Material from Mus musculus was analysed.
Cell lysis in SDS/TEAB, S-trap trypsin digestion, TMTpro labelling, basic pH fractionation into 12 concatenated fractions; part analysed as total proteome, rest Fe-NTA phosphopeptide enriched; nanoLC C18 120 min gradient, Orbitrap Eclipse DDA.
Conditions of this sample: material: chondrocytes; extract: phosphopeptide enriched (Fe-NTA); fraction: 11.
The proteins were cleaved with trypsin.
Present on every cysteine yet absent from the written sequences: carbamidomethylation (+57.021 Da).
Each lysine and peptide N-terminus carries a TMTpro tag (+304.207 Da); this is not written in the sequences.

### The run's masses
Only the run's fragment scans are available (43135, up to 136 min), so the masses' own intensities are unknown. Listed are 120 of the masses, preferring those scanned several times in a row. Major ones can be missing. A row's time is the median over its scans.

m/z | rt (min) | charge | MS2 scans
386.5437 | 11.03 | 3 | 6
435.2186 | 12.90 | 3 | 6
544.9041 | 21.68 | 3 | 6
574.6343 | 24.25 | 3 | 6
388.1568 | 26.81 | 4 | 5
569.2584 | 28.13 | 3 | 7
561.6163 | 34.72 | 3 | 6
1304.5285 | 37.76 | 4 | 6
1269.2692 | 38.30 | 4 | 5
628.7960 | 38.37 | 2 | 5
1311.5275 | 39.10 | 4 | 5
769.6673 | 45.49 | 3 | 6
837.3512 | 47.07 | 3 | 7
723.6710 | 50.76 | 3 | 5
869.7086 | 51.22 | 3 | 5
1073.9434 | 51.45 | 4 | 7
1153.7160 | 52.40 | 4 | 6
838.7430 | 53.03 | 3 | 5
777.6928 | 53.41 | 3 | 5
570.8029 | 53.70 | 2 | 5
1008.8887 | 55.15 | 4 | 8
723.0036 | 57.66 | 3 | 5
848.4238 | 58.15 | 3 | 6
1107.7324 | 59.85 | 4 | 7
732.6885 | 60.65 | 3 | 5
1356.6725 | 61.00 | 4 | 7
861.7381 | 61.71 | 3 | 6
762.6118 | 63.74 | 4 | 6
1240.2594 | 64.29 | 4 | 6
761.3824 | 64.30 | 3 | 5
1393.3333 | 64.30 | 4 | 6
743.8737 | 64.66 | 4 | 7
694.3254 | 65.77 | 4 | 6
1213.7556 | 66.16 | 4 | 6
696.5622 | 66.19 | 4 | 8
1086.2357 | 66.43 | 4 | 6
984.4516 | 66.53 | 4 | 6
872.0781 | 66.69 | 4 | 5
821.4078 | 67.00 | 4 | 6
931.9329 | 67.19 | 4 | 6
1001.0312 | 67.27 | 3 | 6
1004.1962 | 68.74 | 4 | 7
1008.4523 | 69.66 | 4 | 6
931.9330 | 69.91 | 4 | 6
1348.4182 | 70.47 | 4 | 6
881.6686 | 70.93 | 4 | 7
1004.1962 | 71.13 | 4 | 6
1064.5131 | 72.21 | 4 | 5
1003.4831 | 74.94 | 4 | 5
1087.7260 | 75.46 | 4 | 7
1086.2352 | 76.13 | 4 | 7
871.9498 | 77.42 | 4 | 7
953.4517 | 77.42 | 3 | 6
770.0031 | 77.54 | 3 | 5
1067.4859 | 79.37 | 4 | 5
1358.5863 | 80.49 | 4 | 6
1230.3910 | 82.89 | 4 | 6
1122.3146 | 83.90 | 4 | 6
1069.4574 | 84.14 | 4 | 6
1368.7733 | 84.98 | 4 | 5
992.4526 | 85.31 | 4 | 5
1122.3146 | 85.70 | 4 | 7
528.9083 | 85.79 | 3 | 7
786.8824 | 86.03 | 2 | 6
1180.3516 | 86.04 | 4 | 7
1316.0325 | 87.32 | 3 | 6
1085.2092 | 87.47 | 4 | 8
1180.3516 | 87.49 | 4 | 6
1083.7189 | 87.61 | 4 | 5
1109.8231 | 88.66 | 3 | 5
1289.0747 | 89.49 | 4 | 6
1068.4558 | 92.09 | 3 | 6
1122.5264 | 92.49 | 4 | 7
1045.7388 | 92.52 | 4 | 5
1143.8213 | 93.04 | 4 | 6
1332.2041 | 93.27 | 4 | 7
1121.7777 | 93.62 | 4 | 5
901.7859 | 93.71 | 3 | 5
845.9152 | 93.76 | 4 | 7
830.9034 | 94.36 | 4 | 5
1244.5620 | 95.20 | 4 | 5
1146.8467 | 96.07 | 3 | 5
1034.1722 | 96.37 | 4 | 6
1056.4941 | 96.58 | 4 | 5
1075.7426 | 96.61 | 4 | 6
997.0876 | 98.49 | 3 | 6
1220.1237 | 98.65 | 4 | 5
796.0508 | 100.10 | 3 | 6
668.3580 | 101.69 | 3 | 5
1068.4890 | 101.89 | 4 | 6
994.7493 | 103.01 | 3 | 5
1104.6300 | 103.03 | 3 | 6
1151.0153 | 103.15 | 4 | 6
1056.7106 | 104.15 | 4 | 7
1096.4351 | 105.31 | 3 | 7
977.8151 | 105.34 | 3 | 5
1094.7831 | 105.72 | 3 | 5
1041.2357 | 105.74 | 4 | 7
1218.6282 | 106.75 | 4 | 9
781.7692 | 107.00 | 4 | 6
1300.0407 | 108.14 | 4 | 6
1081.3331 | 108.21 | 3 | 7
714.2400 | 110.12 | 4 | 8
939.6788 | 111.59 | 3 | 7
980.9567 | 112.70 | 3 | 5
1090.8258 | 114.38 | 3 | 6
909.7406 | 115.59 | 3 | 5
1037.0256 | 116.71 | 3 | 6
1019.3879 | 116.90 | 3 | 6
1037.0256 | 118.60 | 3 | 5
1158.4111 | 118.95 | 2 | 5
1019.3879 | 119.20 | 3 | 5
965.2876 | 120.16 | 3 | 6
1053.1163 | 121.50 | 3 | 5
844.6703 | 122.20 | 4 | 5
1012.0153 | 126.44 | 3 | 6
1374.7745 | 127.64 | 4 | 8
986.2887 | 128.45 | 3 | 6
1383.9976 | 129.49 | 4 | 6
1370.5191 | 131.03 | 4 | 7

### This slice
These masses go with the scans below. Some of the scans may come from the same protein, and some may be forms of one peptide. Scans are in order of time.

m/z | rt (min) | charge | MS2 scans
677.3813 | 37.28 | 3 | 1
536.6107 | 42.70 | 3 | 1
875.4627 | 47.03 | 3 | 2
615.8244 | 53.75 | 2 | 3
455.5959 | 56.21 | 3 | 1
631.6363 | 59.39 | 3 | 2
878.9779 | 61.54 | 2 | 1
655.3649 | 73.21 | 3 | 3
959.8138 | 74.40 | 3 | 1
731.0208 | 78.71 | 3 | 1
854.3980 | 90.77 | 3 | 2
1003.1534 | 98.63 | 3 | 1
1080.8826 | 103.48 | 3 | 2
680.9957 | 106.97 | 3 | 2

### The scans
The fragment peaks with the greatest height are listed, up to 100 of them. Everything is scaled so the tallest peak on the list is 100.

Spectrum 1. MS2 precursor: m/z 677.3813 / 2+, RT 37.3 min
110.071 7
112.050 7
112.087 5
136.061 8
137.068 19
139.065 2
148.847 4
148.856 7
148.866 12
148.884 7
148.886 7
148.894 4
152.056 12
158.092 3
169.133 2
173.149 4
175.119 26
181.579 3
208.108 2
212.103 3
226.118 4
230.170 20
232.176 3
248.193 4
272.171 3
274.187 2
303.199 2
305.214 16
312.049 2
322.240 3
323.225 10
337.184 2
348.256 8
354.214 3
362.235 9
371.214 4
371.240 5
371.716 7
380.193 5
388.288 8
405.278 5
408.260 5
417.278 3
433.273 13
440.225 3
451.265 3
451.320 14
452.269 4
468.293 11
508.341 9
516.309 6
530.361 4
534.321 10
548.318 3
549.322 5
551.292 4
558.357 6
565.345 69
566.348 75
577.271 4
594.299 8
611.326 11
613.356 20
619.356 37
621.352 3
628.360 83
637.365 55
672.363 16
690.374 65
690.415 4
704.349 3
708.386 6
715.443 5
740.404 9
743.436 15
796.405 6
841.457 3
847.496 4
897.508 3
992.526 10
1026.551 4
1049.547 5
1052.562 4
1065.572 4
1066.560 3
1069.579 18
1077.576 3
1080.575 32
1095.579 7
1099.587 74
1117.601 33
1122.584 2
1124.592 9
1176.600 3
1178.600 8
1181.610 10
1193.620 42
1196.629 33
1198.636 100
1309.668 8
Proposed peptide: GPVGQPGPQGR (90%)
Fragment annotation: R-17 immonium (112.09); y1-17 (158.09); y1 (175.12); intact tag (305.21); b1 (362.24); y4-17 (440.23); a3 (530.36); b3 (558.36); y6-17 (594.30); y6 (611.33); a5 (715.44); b5 (743.44); y8 (796.41); b7 (897.51); y10 (992.53)

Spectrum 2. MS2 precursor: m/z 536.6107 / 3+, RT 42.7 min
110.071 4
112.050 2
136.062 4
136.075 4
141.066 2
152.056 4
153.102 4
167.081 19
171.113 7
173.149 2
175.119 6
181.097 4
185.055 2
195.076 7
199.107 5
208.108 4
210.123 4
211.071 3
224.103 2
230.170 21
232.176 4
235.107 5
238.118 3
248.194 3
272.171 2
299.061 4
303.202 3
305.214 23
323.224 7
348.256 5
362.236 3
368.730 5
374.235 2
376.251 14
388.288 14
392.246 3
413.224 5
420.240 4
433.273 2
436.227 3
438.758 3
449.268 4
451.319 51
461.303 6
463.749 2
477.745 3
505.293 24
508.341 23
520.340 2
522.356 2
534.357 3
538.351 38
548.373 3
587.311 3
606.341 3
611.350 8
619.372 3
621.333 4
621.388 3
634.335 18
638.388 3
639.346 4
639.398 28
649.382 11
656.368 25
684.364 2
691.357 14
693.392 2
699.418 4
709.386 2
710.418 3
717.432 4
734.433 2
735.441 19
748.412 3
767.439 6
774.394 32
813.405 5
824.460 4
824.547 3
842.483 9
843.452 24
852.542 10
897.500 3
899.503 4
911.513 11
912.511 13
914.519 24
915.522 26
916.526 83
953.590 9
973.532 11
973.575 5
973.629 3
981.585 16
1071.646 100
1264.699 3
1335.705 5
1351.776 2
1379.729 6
Proposed peptide: AEEGT(ph)PTSK (99%)
Fragment annotation: intact tag (305.21); a1 (348.26); y4^2+ (368.73); b1 (376.25); y6-98^2+ (438.76); y1 (451.32); b2 (505.29); y2-18 (520.34); y2 (538.35); a3 (606.34); y3-18 (621.39); b3 (634.34); y3 (639.40); b4 (691.36); b5-98 (774.39)

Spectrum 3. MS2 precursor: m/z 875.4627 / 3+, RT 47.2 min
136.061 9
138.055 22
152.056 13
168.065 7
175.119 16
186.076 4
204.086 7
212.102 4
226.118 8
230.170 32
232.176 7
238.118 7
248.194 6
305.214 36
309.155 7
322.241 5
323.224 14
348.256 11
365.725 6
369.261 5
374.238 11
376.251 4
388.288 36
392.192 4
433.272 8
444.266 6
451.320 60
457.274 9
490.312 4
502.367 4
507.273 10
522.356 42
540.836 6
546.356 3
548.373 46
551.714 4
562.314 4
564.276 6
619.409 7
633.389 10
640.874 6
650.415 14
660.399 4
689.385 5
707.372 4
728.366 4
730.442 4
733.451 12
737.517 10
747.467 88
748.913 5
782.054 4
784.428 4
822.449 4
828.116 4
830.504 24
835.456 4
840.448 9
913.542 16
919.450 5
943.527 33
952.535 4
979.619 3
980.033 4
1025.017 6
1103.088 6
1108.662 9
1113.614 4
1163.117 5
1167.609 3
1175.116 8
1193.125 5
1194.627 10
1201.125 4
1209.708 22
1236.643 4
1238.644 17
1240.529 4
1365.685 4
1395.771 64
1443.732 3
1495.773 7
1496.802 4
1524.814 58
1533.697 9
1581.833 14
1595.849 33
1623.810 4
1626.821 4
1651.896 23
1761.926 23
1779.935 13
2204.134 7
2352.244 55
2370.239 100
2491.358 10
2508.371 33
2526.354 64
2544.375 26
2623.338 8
Proposed peptide: KQNETADEATT(ph)PQAK (95%)
Fragment annotation: intact tag (305.21); y4-17^2+ (365.73); b1^2+ (369.26); y4^2+ (374.24); y1 (451.32); b3^2+ (490.31); y2 (522.36); y3-17 (633.39); b6^2+ (640.87); y3 (650.42); b7-18^2+ (689.39); y4-17 (730.44); b1 (737.52); y4 (747.47); y5-98 (830.50); b3 (979.62); b4 (1108.66); b5 (1209.71); b7 (1395.77); b8 (1524.81); b9 (1595.85); b11-98 (1779.94)

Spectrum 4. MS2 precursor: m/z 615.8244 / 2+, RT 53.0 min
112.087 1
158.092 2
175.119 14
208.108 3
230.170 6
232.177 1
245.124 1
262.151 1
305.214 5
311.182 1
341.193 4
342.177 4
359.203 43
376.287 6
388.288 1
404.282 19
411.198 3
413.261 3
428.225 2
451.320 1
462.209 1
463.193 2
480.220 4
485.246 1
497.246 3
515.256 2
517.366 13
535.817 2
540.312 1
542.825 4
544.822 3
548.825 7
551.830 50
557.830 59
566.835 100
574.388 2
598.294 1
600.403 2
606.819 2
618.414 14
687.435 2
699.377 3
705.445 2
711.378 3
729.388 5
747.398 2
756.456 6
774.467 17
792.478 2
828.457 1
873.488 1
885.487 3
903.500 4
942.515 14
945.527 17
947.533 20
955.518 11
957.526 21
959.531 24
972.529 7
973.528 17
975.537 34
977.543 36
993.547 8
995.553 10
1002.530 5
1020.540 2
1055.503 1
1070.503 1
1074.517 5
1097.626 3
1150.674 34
Proposed peptide: VLTSS(ph)PSR (99%)
Fragment annotation: R-17 immonium (112.09); y1-17 (158.09); y1 (175.12); y2-17 (245.12); y2 (262.15); intact tag (305.21); y3-18 (341.19); y3-17 (342.18); y3 (359.20); a1 (376.29); b1 (404.28); y4-98 (428.23); y5-98 (515.26); b2 (517.37); precursor-98^2+ (566.84); b3-18 (600.40); precursor-18^2+ (606.82); b3 (618.41); b4-18 (687.44); b4 (705.45); y7-98 (729.39); b5-98 (774.47)

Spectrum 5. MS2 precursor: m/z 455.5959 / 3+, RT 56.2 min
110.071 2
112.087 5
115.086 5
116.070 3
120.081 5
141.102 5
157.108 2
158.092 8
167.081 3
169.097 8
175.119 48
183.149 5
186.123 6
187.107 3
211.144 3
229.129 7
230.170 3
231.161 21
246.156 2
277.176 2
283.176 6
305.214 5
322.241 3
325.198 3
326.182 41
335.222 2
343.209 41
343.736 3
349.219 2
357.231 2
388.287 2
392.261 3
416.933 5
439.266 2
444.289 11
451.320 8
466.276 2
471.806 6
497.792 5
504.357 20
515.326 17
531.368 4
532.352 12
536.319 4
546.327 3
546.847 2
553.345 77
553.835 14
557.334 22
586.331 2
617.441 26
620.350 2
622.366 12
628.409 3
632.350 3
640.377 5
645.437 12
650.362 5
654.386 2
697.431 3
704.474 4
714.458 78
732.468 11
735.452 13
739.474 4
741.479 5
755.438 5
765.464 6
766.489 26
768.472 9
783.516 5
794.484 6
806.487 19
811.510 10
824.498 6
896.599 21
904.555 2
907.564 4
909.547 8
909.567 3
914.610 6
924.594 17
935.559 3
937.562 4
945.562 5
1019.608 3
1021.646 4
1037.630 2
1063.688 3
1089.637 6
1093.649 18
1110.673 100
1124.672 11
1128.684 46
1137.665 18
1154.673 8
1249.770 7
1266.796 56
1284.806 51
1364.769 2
Proposed peptide: RALS(ph)PLPAR (99%)
Fragment annotation: R-17 immonium (112.09); int(PA-28) (141.10); y1-18 (157.11); y1-17 (158.09); int(PA) (169.10); y1 (175.12); int(PL-28) (183.15); int(PL) (211.14); y2-17 (229.13); b1^2+ (231.16); y2 (246.16); y5^2+ (277.18); intact tag (305.21); y3-18 (325.20); y3-17 (326.18); y3 (343.21); y4-17 (439.27); a2 (504.36); b2-17 (515.33); b2 (532.35); y5-17 (536.32); b8-98^2+ (546.85); y5 (553.35); a3 (617.44); y6-98 (622.37); b3-17 (628.41); b3 (645.44); b4-98 (714.46); y7-98 (735.45); y8-98 (806.49); b5-98 (811.51); b6-98 (924.59); b7-98 (1021.65); precursor (1364.77)

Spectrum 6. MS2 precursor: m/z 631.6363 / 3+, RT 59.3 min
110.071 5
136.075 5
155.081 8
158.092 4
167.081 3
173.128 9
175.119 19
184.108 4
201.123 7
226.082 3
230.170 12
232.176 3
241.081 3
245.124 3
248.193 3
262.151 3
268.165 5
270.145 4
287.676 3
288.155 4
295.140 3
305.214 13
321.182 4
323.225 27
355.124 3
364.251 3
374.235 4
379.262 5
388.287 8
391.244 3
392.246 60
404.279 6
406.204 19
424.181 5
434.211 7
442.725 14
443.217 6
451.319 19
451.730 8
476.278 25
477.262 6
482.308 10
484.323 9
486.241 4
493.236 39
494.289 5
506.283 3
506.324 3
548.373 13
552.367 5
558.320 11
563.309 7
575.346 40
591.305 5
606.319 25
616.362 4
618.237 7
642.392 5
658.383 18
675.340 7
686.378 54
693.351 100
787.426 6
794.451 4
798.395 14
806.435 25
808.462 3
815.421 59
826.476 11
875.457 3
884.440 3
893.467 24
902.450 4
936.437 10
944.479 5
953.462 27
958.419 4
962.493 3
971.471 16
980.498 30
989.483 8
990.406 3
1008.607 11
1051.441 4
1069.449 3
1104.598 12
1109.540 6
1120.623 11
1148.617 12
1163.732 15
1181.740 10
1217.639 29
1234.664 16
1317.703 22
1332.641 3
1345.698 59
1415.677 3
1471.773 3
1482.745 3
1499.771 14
Proposed peptide: SPS(ph)QESSISLSGSSR (98%)
Fragment annotation: y1-17 (158.09); int(SI-28) (173.13); y1 (175.12); int(SI) (201.12); y2-17 (245.12); y2 (262.15); int(SSI-18) (270.15); int(SSI) (288.16); intact tag (305.21); a1 (364.25); b1 (392.25); y4 (406.20); y5 (493.24); b3-98 (558.32); y6 (606.32); y7-18 (675.34); b4-98 (686.38); y7 (693.35); y8 (806.44); b5-98 (815.42); y9-18 (875.46); y9 (893.47); b6-98 (902.45); y10-18 (962.49); y10 (980.50); b7-98 (989.48); b7-18 (1069.45); y11 (1109.54)

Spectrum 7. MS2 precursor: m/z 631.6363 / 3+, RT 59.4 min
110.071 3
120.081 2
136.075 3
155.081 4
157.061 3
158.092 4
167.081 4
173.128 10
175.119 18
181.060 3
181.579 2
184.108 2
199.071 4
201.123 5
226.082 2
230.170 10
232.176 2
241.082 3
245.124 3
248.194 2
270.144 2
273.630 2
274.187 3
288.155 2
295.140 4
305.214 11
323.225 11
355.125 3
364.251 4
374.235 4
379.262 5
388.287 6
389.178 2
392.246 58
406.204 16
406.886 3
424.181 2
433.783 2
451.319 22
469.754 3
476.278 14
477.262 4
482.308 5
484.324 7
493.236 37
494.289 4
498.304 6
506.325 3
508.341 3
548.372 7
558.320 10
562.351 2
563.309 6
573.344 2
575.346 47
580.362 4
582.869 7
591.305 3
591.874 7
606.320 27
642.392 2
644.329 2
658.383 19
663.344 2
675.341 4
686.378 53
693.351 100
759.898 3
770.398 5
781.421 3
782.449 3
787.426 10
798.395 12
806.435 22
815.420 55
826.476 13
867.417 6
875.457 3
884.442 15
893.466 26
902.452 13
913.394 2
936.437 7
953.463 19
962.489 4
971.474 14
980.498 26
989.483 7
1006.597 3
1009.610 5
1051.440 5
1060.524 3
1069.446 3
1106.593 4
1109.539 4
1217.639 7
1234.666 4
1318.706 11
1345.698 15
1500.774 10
The same precursor as scan 6 and at about the same time. Shared peaks include that scan's y4, y5, y6, y7, y8, y9, y10 and y11.
Proposed peptide: SPS(ph)QESSISLSGSSR (95%)
Fragment annotation: y1-17 (158.09); int(SI-28) (173.13); y1 (175.12); int(SI) (201.12); y2-17 (245.12); int(SSI-18) (270.14); int(SSI) (288.16); intact tag (305.21); a1 (364.25); y4-17 (389.18); b1 (392.25); y4 (406.20); y5 (493.24); b3-98 (558.32); y6 (606.32); y7-18 (675.34); b4-98 (686.38); y7 (693.35); y8 (806.44); b5-98 (815.42); y9-18 (875.46); y9 (893.47); b6-98 (902.45); b5 (913.39); y10-18 (962.49); y10 (980.50); b7-98 (989.48); b7-18 (1069.45); y11 (1109.54)

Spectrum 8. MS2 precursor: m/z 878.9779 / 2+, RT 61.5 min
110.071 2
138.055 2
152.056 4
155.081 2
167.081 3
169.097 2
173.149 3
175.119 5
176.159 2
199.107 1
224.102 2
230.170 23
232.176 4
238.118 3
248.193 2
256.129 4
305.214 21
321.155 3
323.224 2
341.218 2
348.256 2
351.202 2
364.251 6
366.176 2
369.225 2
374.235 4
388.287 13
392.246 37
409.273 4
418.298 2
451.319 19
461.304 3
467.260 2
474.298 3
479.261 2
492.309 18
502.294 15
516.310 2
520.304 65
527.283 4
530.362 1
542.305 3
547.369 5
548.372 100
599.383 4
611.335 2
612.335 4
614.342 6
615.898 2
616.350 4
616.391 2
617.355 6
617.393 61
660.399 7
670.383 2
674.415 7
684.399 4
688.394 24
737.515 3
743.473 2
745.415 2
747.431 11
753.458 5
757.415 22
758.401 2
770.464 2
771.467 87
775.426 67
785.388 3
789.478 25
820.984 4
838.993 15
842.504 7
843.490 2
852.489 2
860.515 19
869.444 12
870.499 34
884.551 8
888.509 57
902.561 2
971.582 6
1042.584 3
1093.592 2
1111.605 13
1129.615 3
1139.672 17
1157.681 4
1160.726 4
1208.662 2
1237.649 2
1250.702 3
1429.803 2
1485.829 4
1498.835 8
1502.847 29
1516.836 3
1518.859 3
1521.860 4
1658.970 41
Proposed peptide: SQPASIPGS(ph)PK (99%)
Fragment annotation: int(PG) (155.08); int(PA) (169.10); int(PAS-18) (238.12); int(PAS) (256.13); intact tag (305.21); a1 (364.25); b1 (392.25); y1 (451.32); a2 (492.31); b2-18 (502.29); b2 (520.30); y2-18 (530.36); y2 (548.37); b3 (617.36); y3-98 (617.39); a4 (660.40); b4-18 (670.38); y4-98 (674.42); b4 (688.39); a5 (747.43); b5-18 (757.42); b5-17 (758.40); y5-98 (771.47); b5 (775.43); a6 (860.52); y5 (869.44); b6-18 (870.50); y6-98 (884.55); b6 (888.51); y7-98 (971.58); b8 (1042.58); b9-98 (1111.61); y9-98 (1139.67); b10-98 (1208.66); y9 (1237.65)

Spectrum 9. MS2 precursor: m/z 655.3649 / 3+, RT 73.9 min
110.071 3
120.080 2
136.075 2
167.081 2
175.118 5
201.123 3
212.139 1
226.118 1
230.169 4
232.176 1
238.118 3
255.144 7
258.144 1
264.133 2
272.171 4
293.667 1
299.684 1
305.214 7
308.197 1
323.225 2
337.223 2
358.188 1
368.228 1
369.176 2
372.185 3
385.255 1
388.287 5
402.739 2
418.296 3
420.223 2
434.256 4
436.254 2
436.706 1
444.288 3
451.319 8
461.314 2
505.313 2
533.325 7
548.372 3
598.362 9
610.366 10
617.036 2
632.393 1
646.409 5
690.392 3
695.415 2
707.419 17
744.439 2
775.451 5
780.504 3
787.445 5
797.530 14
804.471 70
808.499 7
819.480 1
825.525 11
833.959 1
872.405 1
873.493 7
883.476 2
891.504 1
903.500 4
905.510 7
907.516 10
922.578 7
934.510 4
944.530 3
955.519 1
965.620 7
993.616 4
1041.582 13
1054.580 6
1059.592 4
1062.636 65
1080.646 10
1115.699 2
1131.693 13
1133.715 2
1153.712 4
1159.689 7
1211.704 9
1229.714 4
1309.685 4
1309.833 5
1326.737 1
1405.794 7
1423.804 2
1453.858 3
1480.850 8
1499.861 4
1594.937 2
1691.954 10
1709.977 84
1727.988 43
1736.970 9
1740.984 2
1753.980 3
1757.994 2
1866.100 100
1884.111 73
Proposed peptide: RPGPLPAS(ph)PPPQLPR (99%)
Fragment annotation: y1 (175.12); y2-17 (255.14); y2 (272.17); b3-17^2+ (299.68); intact tag (305.21); b3^2+ (308.20); y3-17 (368.23); y3 (385.26); y7^2+ (402.74); int(PPPQ) (420.22); int(PPQL) (436.25); b1 (461.31); b3-17 (598.36); y5 (610.37); y6-17 (690.39); b4-17 (695.42); y6 (707.42); y7-17 (787.45); a5 (797.53); y7 (804.47); b5-17 (808.50); b5 (825.53); y8-98 (873.49); b6 (922.58); y9-98 (944.53); a7 (965.62); b7 (993.62); y10-98 (1041.58); b8-98 (1062.64); b9-98 (1159.69); y14-98 (1405.79); b13-98 (1594.94)

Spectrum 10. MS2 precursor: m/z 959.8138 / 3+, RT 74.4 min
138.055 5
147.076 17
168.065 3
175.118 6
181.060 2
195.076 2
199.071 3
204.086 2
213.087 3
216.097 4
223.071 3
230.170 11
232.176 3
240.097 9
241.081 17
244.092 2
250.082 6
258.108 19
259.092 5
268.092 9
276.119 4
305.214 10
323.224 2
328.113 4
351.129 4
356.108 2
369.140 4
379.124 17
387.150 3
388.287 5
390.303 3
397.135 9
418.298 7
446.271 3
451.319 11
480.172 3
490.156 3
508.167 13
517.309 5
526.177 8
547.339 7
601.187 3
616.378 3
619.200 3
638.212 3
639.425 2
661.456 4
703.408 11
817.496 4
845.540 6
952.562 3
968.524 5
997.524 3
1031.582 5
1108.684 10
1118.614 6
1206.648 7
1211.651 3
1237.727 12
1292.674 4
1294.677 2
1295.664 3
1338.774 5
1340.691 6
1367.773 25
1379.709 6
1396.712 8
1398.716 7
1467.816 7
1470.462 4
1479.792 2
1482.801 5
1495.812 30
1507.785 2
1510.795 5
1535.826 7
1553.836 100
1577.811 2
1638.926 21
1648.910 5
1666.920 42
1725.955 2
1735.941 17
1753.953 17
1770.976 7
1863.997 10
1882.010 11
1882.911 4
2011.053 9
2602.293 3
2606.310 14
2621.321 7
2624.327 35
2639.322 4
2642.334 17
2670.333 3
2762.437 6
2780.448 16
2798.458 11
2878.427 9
Proposed peptide: TRSGPLPSSSGS(ph)SSSSSQLSVATLGR (25%); else TRSGPLPS(ph)SSGSSSSSSQLSVATLGR (20%); else TRSGPLPSS(ph)SGSSSSSSQLSVATLGR (20%); else TRSGPLPSSS(ph)GSSSSSSQLSVATLGR (20%)
The peaks do not settle the modification site.
Fragment annotation (top candidate): y1 (175.12); intact tag (305.21); y4 (446.27); y5 (517.31); y6 (616.38); y7 (703.41); y10 (1031.58); y11 (1118.61); y13 (1292.67); y14 (1379.71)

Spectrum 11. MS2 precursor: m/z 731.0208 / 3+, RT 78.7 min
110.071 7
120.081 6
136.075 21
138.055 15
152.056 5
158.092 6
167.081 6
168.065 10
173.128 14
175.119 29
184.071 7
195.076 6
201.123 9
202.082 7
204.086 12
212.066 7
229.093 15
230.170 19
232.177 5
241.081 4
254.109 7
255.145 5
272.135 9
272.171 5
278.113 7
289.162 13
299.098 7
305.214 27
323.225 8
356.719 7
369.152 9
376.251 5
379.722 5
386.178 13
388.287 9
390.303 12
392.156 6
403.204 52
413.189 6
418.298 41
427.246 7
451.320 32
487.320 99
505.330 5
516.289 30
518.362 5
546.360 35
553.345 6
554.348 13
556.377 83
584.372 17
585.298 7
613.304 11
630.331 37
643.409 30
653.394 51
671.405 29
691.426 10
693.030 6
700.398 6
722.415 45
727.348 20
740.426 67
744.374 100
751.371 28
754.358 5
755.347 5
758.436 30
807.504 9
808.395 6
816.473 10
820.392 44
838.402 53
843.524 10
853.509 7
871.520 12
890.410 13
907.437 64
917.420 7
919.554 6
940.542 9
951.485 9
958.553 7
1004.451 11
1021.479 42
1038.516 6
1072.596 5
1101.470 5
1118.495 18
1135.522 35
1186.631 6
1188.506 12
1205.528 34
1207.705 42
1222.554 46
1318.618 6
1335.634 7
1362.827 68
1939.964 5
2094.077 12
Proposed peptide: IS(ph)PSSLSNNYNNINNR (95%)
Fragment annotation: Y immonium (136.08); y1-17 (158.09); int(SL-28) (173.13); y1 (175.12); int(SN-18) (184.07); int(SL) (201.12); int(SN) (202.08); int(NN) (229.09); y2-17 (272.14); int(NY) (278.11); y2 (289.16); intact tag (305.21); y3-17 (386.18); a1 (390.30); int(NNY) (392.16); y3 (403.20); b1 (418.30); b2-98 (487.32); y4 (516.29); b3-98 (584.37); b2 (585.30); y5-17 (613.30); y5 (630.33); b4-98 (671.41); y6-17 (727.35); y6 (744.37); b4-18 (751.37); b5-98 (758.44); b5-18 (838.40); b6-98 (871.52); y7-17 (890.41); y7 (907.44); b6-18 (951.49); b7-98 (958.55); y8-17 (1004.45); y8 (1021.48); b7-18 (1038.52); b8-98 (1072.60); y9-17 (1118.50); y9 (1135.52); b9-98 (1186.63); y10-17 (1205.53); y10 (1222.55); y11-17 (1318.62); y11 (1335.63)

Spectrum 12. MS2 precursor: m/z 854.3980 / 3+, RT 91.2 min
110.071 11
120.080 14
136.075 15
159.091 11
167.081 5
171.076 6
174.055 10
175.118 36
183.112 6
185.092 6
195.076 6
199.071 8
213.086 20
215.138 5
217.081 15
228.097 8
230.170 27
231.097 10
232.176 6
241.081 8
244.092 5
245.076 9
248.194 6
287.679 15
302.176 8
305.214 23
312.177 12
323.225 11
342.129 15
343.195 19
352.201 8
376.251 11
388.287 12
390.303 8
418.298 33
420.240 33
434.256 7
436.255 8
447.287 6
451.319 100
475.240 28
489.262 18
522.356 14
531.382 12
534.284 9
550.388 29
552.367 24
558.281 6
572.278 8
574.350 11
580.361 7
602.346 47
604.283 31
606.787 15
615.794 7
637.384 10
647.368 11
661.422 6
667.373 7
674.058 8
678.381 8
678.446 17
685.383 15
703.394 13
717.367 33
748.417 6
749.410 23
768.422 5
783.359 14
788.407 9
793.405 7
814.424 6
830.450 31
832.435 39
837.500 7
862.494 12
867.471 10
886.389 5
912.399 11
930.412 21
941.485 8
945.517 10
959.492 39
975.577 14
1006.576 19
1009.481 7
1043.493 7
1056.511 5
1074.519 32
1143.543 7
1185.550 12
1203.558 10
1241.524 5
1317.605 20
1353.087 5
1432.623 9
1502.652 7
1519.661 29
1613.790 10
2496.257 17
Proposed peptide: NSIT(ph)EISDNEDELLEYHR (85%); else NSITEIS(ph)DNEDELLEYHR (10%); else NS(ph)ITEISDNEDELLEYHR (5%)
The peaks do not settle the modification site.
Fragment annotation (top candidate): H immonium (110.07); Y immonium (136.08); y1 (175.12); intact tag (305.21); y2 (312.18); y3 (475.24); b2-17 (489.26); b3-17 (602.35); y4 (604.28); y5 (717.37); b4-17 (783.36); y6 (830.45); b5-17 (912.40); y7-18 (941.49); y7 (959.49); y8-18 (1056.51); y8 (1074.52); y9-18 (1185.55); y9 (1203.56); y10 (1317.61); y11 (1432.62); y12 (1519.66)

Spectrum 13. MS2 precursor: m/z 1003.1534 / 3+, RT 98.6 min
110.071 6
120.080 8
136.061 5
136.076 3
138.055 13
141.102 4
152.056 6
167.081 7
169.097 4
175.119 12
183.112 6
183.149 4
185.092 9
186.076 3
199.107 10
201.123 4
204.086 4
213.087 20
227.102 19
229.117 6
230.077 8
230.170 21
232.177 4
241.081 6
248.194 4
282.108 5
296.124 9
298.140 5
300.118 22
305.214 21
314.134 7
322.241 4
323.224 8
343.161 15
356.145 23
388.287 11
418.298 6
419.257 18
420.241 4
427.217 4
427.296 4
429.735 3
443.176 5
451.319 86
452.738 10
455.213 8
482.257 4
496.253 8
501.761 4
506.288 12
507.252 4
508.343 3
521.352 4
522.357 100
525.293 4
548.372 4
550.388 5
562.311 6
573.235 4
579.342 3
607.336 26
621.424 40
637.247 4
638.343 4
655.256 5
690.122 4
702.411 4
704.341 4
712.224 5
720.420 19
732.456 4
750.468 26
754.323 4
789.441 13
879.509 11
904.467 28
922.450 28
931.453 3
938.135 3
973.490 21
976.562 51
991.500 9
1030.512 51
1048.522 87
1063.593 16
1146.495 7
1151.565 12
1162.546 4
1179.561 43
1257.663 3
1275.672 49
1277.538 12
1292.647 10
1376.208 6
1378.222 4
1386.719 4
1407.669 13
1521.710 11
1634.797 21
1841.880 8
Proposed peptide: NSTLS(ph)DSGMIDNLPDSPEEVAK (98%)
Fragment annotation: int(SP-18) (167.08); int(SP) (185.09); int(PE-28) (199.11); int(ID-28) (201.12); int(PD) (213.09); int(PE) (227.10); int(ID) (229.12); int(DN) (230.08); int(PDS-18) (282.11); int(SPE-18) (296.12); int(PDS) (300.12); intact tag (305.21); int(SPE) (314.13); int(IDN) (343.16); int(PEE) (356.15); b1 (419.26); int(SPEE) (443.18); y1 (451.32); int(PEEV) (455.21); b2 (506.29); y2 (522.36); a3 (579.34); b3 (607.34); y3 (621.42); y9^2+ (638.34); int(PDSPEE) (655.26); b4-18 (702.41); b4 (720.42); y4-18 (732.46); y4 (750.47); b5-98 (789.44); y5 (879.51); b6-98 (904.47); y6 (976.56); b7-98 (991.50); b8-98 (1048.52); y7 (1063.59); b8 (1146.50); b9-98 (1179.56); y9-18 (1257.66); y9 (1275.67); b9 (1277.54); b10-98 (1292.65); b11-98 (1407.67); b12-98 (1521.71); b13-98 (1634.80)

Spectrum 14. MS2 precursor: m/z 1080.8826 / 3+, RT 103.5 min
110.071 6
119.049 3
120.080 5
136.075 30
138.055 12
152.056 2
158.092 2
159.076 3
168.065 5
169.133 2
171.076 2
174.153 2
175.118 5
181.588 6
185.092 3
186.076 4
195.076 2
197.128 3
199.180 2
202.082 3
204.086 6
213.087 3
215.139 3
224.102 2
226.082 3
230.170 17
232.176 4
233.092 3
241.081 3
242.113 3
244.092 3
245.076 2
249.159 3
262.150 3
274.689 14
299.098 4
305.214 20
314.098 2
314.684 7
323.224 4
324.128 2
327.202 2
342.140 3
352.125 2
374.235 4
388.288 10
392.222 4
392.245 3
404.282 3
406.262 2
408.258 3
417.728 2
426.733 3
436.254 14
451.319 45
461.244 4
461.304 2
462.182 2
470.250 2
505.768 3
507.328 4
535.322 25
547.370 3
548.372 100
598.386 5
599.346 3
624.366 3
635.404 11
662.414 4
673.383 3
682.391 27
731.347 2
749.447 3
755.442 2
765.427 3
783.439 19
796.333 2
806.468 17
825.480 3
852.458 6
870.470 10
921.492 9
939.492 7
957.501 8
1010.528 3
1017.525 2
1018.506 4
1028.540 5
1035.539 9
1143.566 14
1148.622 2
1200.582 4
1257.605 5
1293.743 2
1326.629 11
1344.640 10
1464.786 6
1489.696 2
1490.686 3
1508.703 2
Proposed peptide: unassigned

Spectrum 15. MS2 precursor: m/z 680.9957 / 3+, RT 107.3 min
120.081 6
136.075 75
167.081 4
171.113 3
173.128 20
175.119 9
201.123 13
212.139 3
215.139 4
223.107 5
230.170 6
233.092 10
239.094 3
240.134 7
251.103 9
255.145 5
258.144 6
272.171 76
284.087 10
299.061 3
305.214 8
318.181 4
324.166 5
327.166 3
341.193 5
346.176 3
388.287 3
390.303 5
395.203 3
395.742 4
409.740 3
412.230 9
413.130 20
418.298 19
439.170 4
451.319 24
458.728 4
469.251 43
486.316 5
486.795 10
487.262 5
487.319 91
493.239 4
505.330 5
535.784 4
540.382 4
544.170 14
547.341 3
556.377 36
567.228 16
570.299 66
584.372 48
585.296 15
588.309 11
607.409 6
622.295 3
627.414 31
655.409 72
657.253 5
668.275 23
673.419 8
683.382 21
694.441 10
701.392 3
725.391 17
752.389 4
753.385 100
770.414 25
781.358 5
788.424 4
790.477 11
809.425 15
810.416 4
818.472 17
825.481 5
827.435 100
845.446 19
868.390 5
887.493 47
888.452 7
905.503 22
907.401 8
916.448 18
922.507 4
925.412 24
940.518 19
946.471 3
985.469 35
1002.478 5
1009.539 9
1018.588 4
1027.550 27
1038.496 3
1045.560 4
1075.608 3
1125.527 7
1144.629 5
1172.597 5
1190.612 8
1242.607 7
Proposed peptide: LS(ph)PAYSLGSLTGAS(ph)PR (99%)
Fragment annotation: Y immonium (136.08); int(LG) (171.11); int(SL-28) (173.13); y1 (175.12); int(SL) (201.12); int(LT) (215.14); int(YS-28) (223.11); int(YS-18) (233.09); int(SLG-18) (240.13); int(YS) (251.10); y2-17 (255.15); int(SLG) (258.14); y2 (272.17); intact tag (305.21); y3-98 (341.19); a1 (390.30); y4-98 (412.23); b1 (418.30); y3 (439.17); y5-98 (469.25); b2-98 (487.32); y5 (567.23); y6-98 (570.30); b3-98 (584.37); b2 (585.30); b4-98 (655.41); y6 (668.28); y7-98 (683.38); a4 (725.39); b4 (753.39); y8-98 (770.41); y7 (781.36); b5-98 (818.47); y9-98 (827.44); y8 (868.39); a5 (888.45); b6-98 (905.50); y9-18 (907.40); b5 (916.45); y9 (925.41); y10-98 (940.52); b6-18 (985.47); b7-98 (1018.59); y11-98 (1027.55); y10 (1038.50); b8-98 (1075.61); y11 (1125.53); y12-98 (1190.61); b9-18 (1242.61)

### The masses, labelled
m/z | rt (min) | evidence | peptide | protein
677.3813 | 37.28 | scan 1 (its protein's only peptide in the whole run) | GPVGQPGPQGR | Col9a2 (rests on one peptide)
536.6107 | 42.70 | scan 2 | AEEGT(ph)PTSK | Hivep3
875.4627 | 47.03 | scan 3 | KQNETADEATT(ph)PQAK | Nolc1
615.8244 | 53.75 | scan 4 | VLTSS(ph)PSR | Phldb1
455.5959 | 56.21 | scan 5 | RALS(ph)PLPAR | Phldb1
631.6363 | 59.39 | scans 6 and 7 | SPS(ph)QESSISLSGSSR | Hivep3
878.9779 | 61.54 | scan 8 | SQPASIPGS(ph)PK | Phldb1
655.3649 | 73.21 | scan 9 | RPGPLPAS(ph)PPPQLPR | Cux1
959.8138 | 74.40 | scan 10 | TRSGPLPSSSGS(ph)SSSSSQLSVATLGR (site uncertain) | Phldb1
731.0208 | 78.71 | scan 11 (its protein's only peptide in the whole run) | IS(ph)PSSLSNNYNNINNR | Usp15 (rests on one peptide)
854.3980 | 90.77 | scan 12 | NSIT(ph)EISDNEDELLEYHR (site uncertain) | Phldb1
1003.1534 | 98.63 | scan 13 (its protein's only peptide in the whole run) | NSTLS(ph)DSGMIDNLPDSPEEVAK | Sh3bp4 (rests on one peptide)
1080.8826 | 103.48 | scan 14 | no label | -
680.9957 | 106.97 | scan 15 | LS(ph)PAYSLGSLTGAS(ph)PR | Phldb1

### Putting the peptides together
- Scans 2, 6 and 7: 2 peptides of Transcription factor HIVEP3 (Hivep3, A2A884). These scans cover residues 913-927 and 1681-1689 of its 2348 residues.
- Scans 4, 5, 8, 10, 12 and 15: 6 peptides of Pleckstrin homology-like domain family B member 1 (Phldb1, Q6PDH0). These scans cover residues 374-384, 416-423, 469-477, 540-555, 579-596 and 981-1006 of its 1371 residues.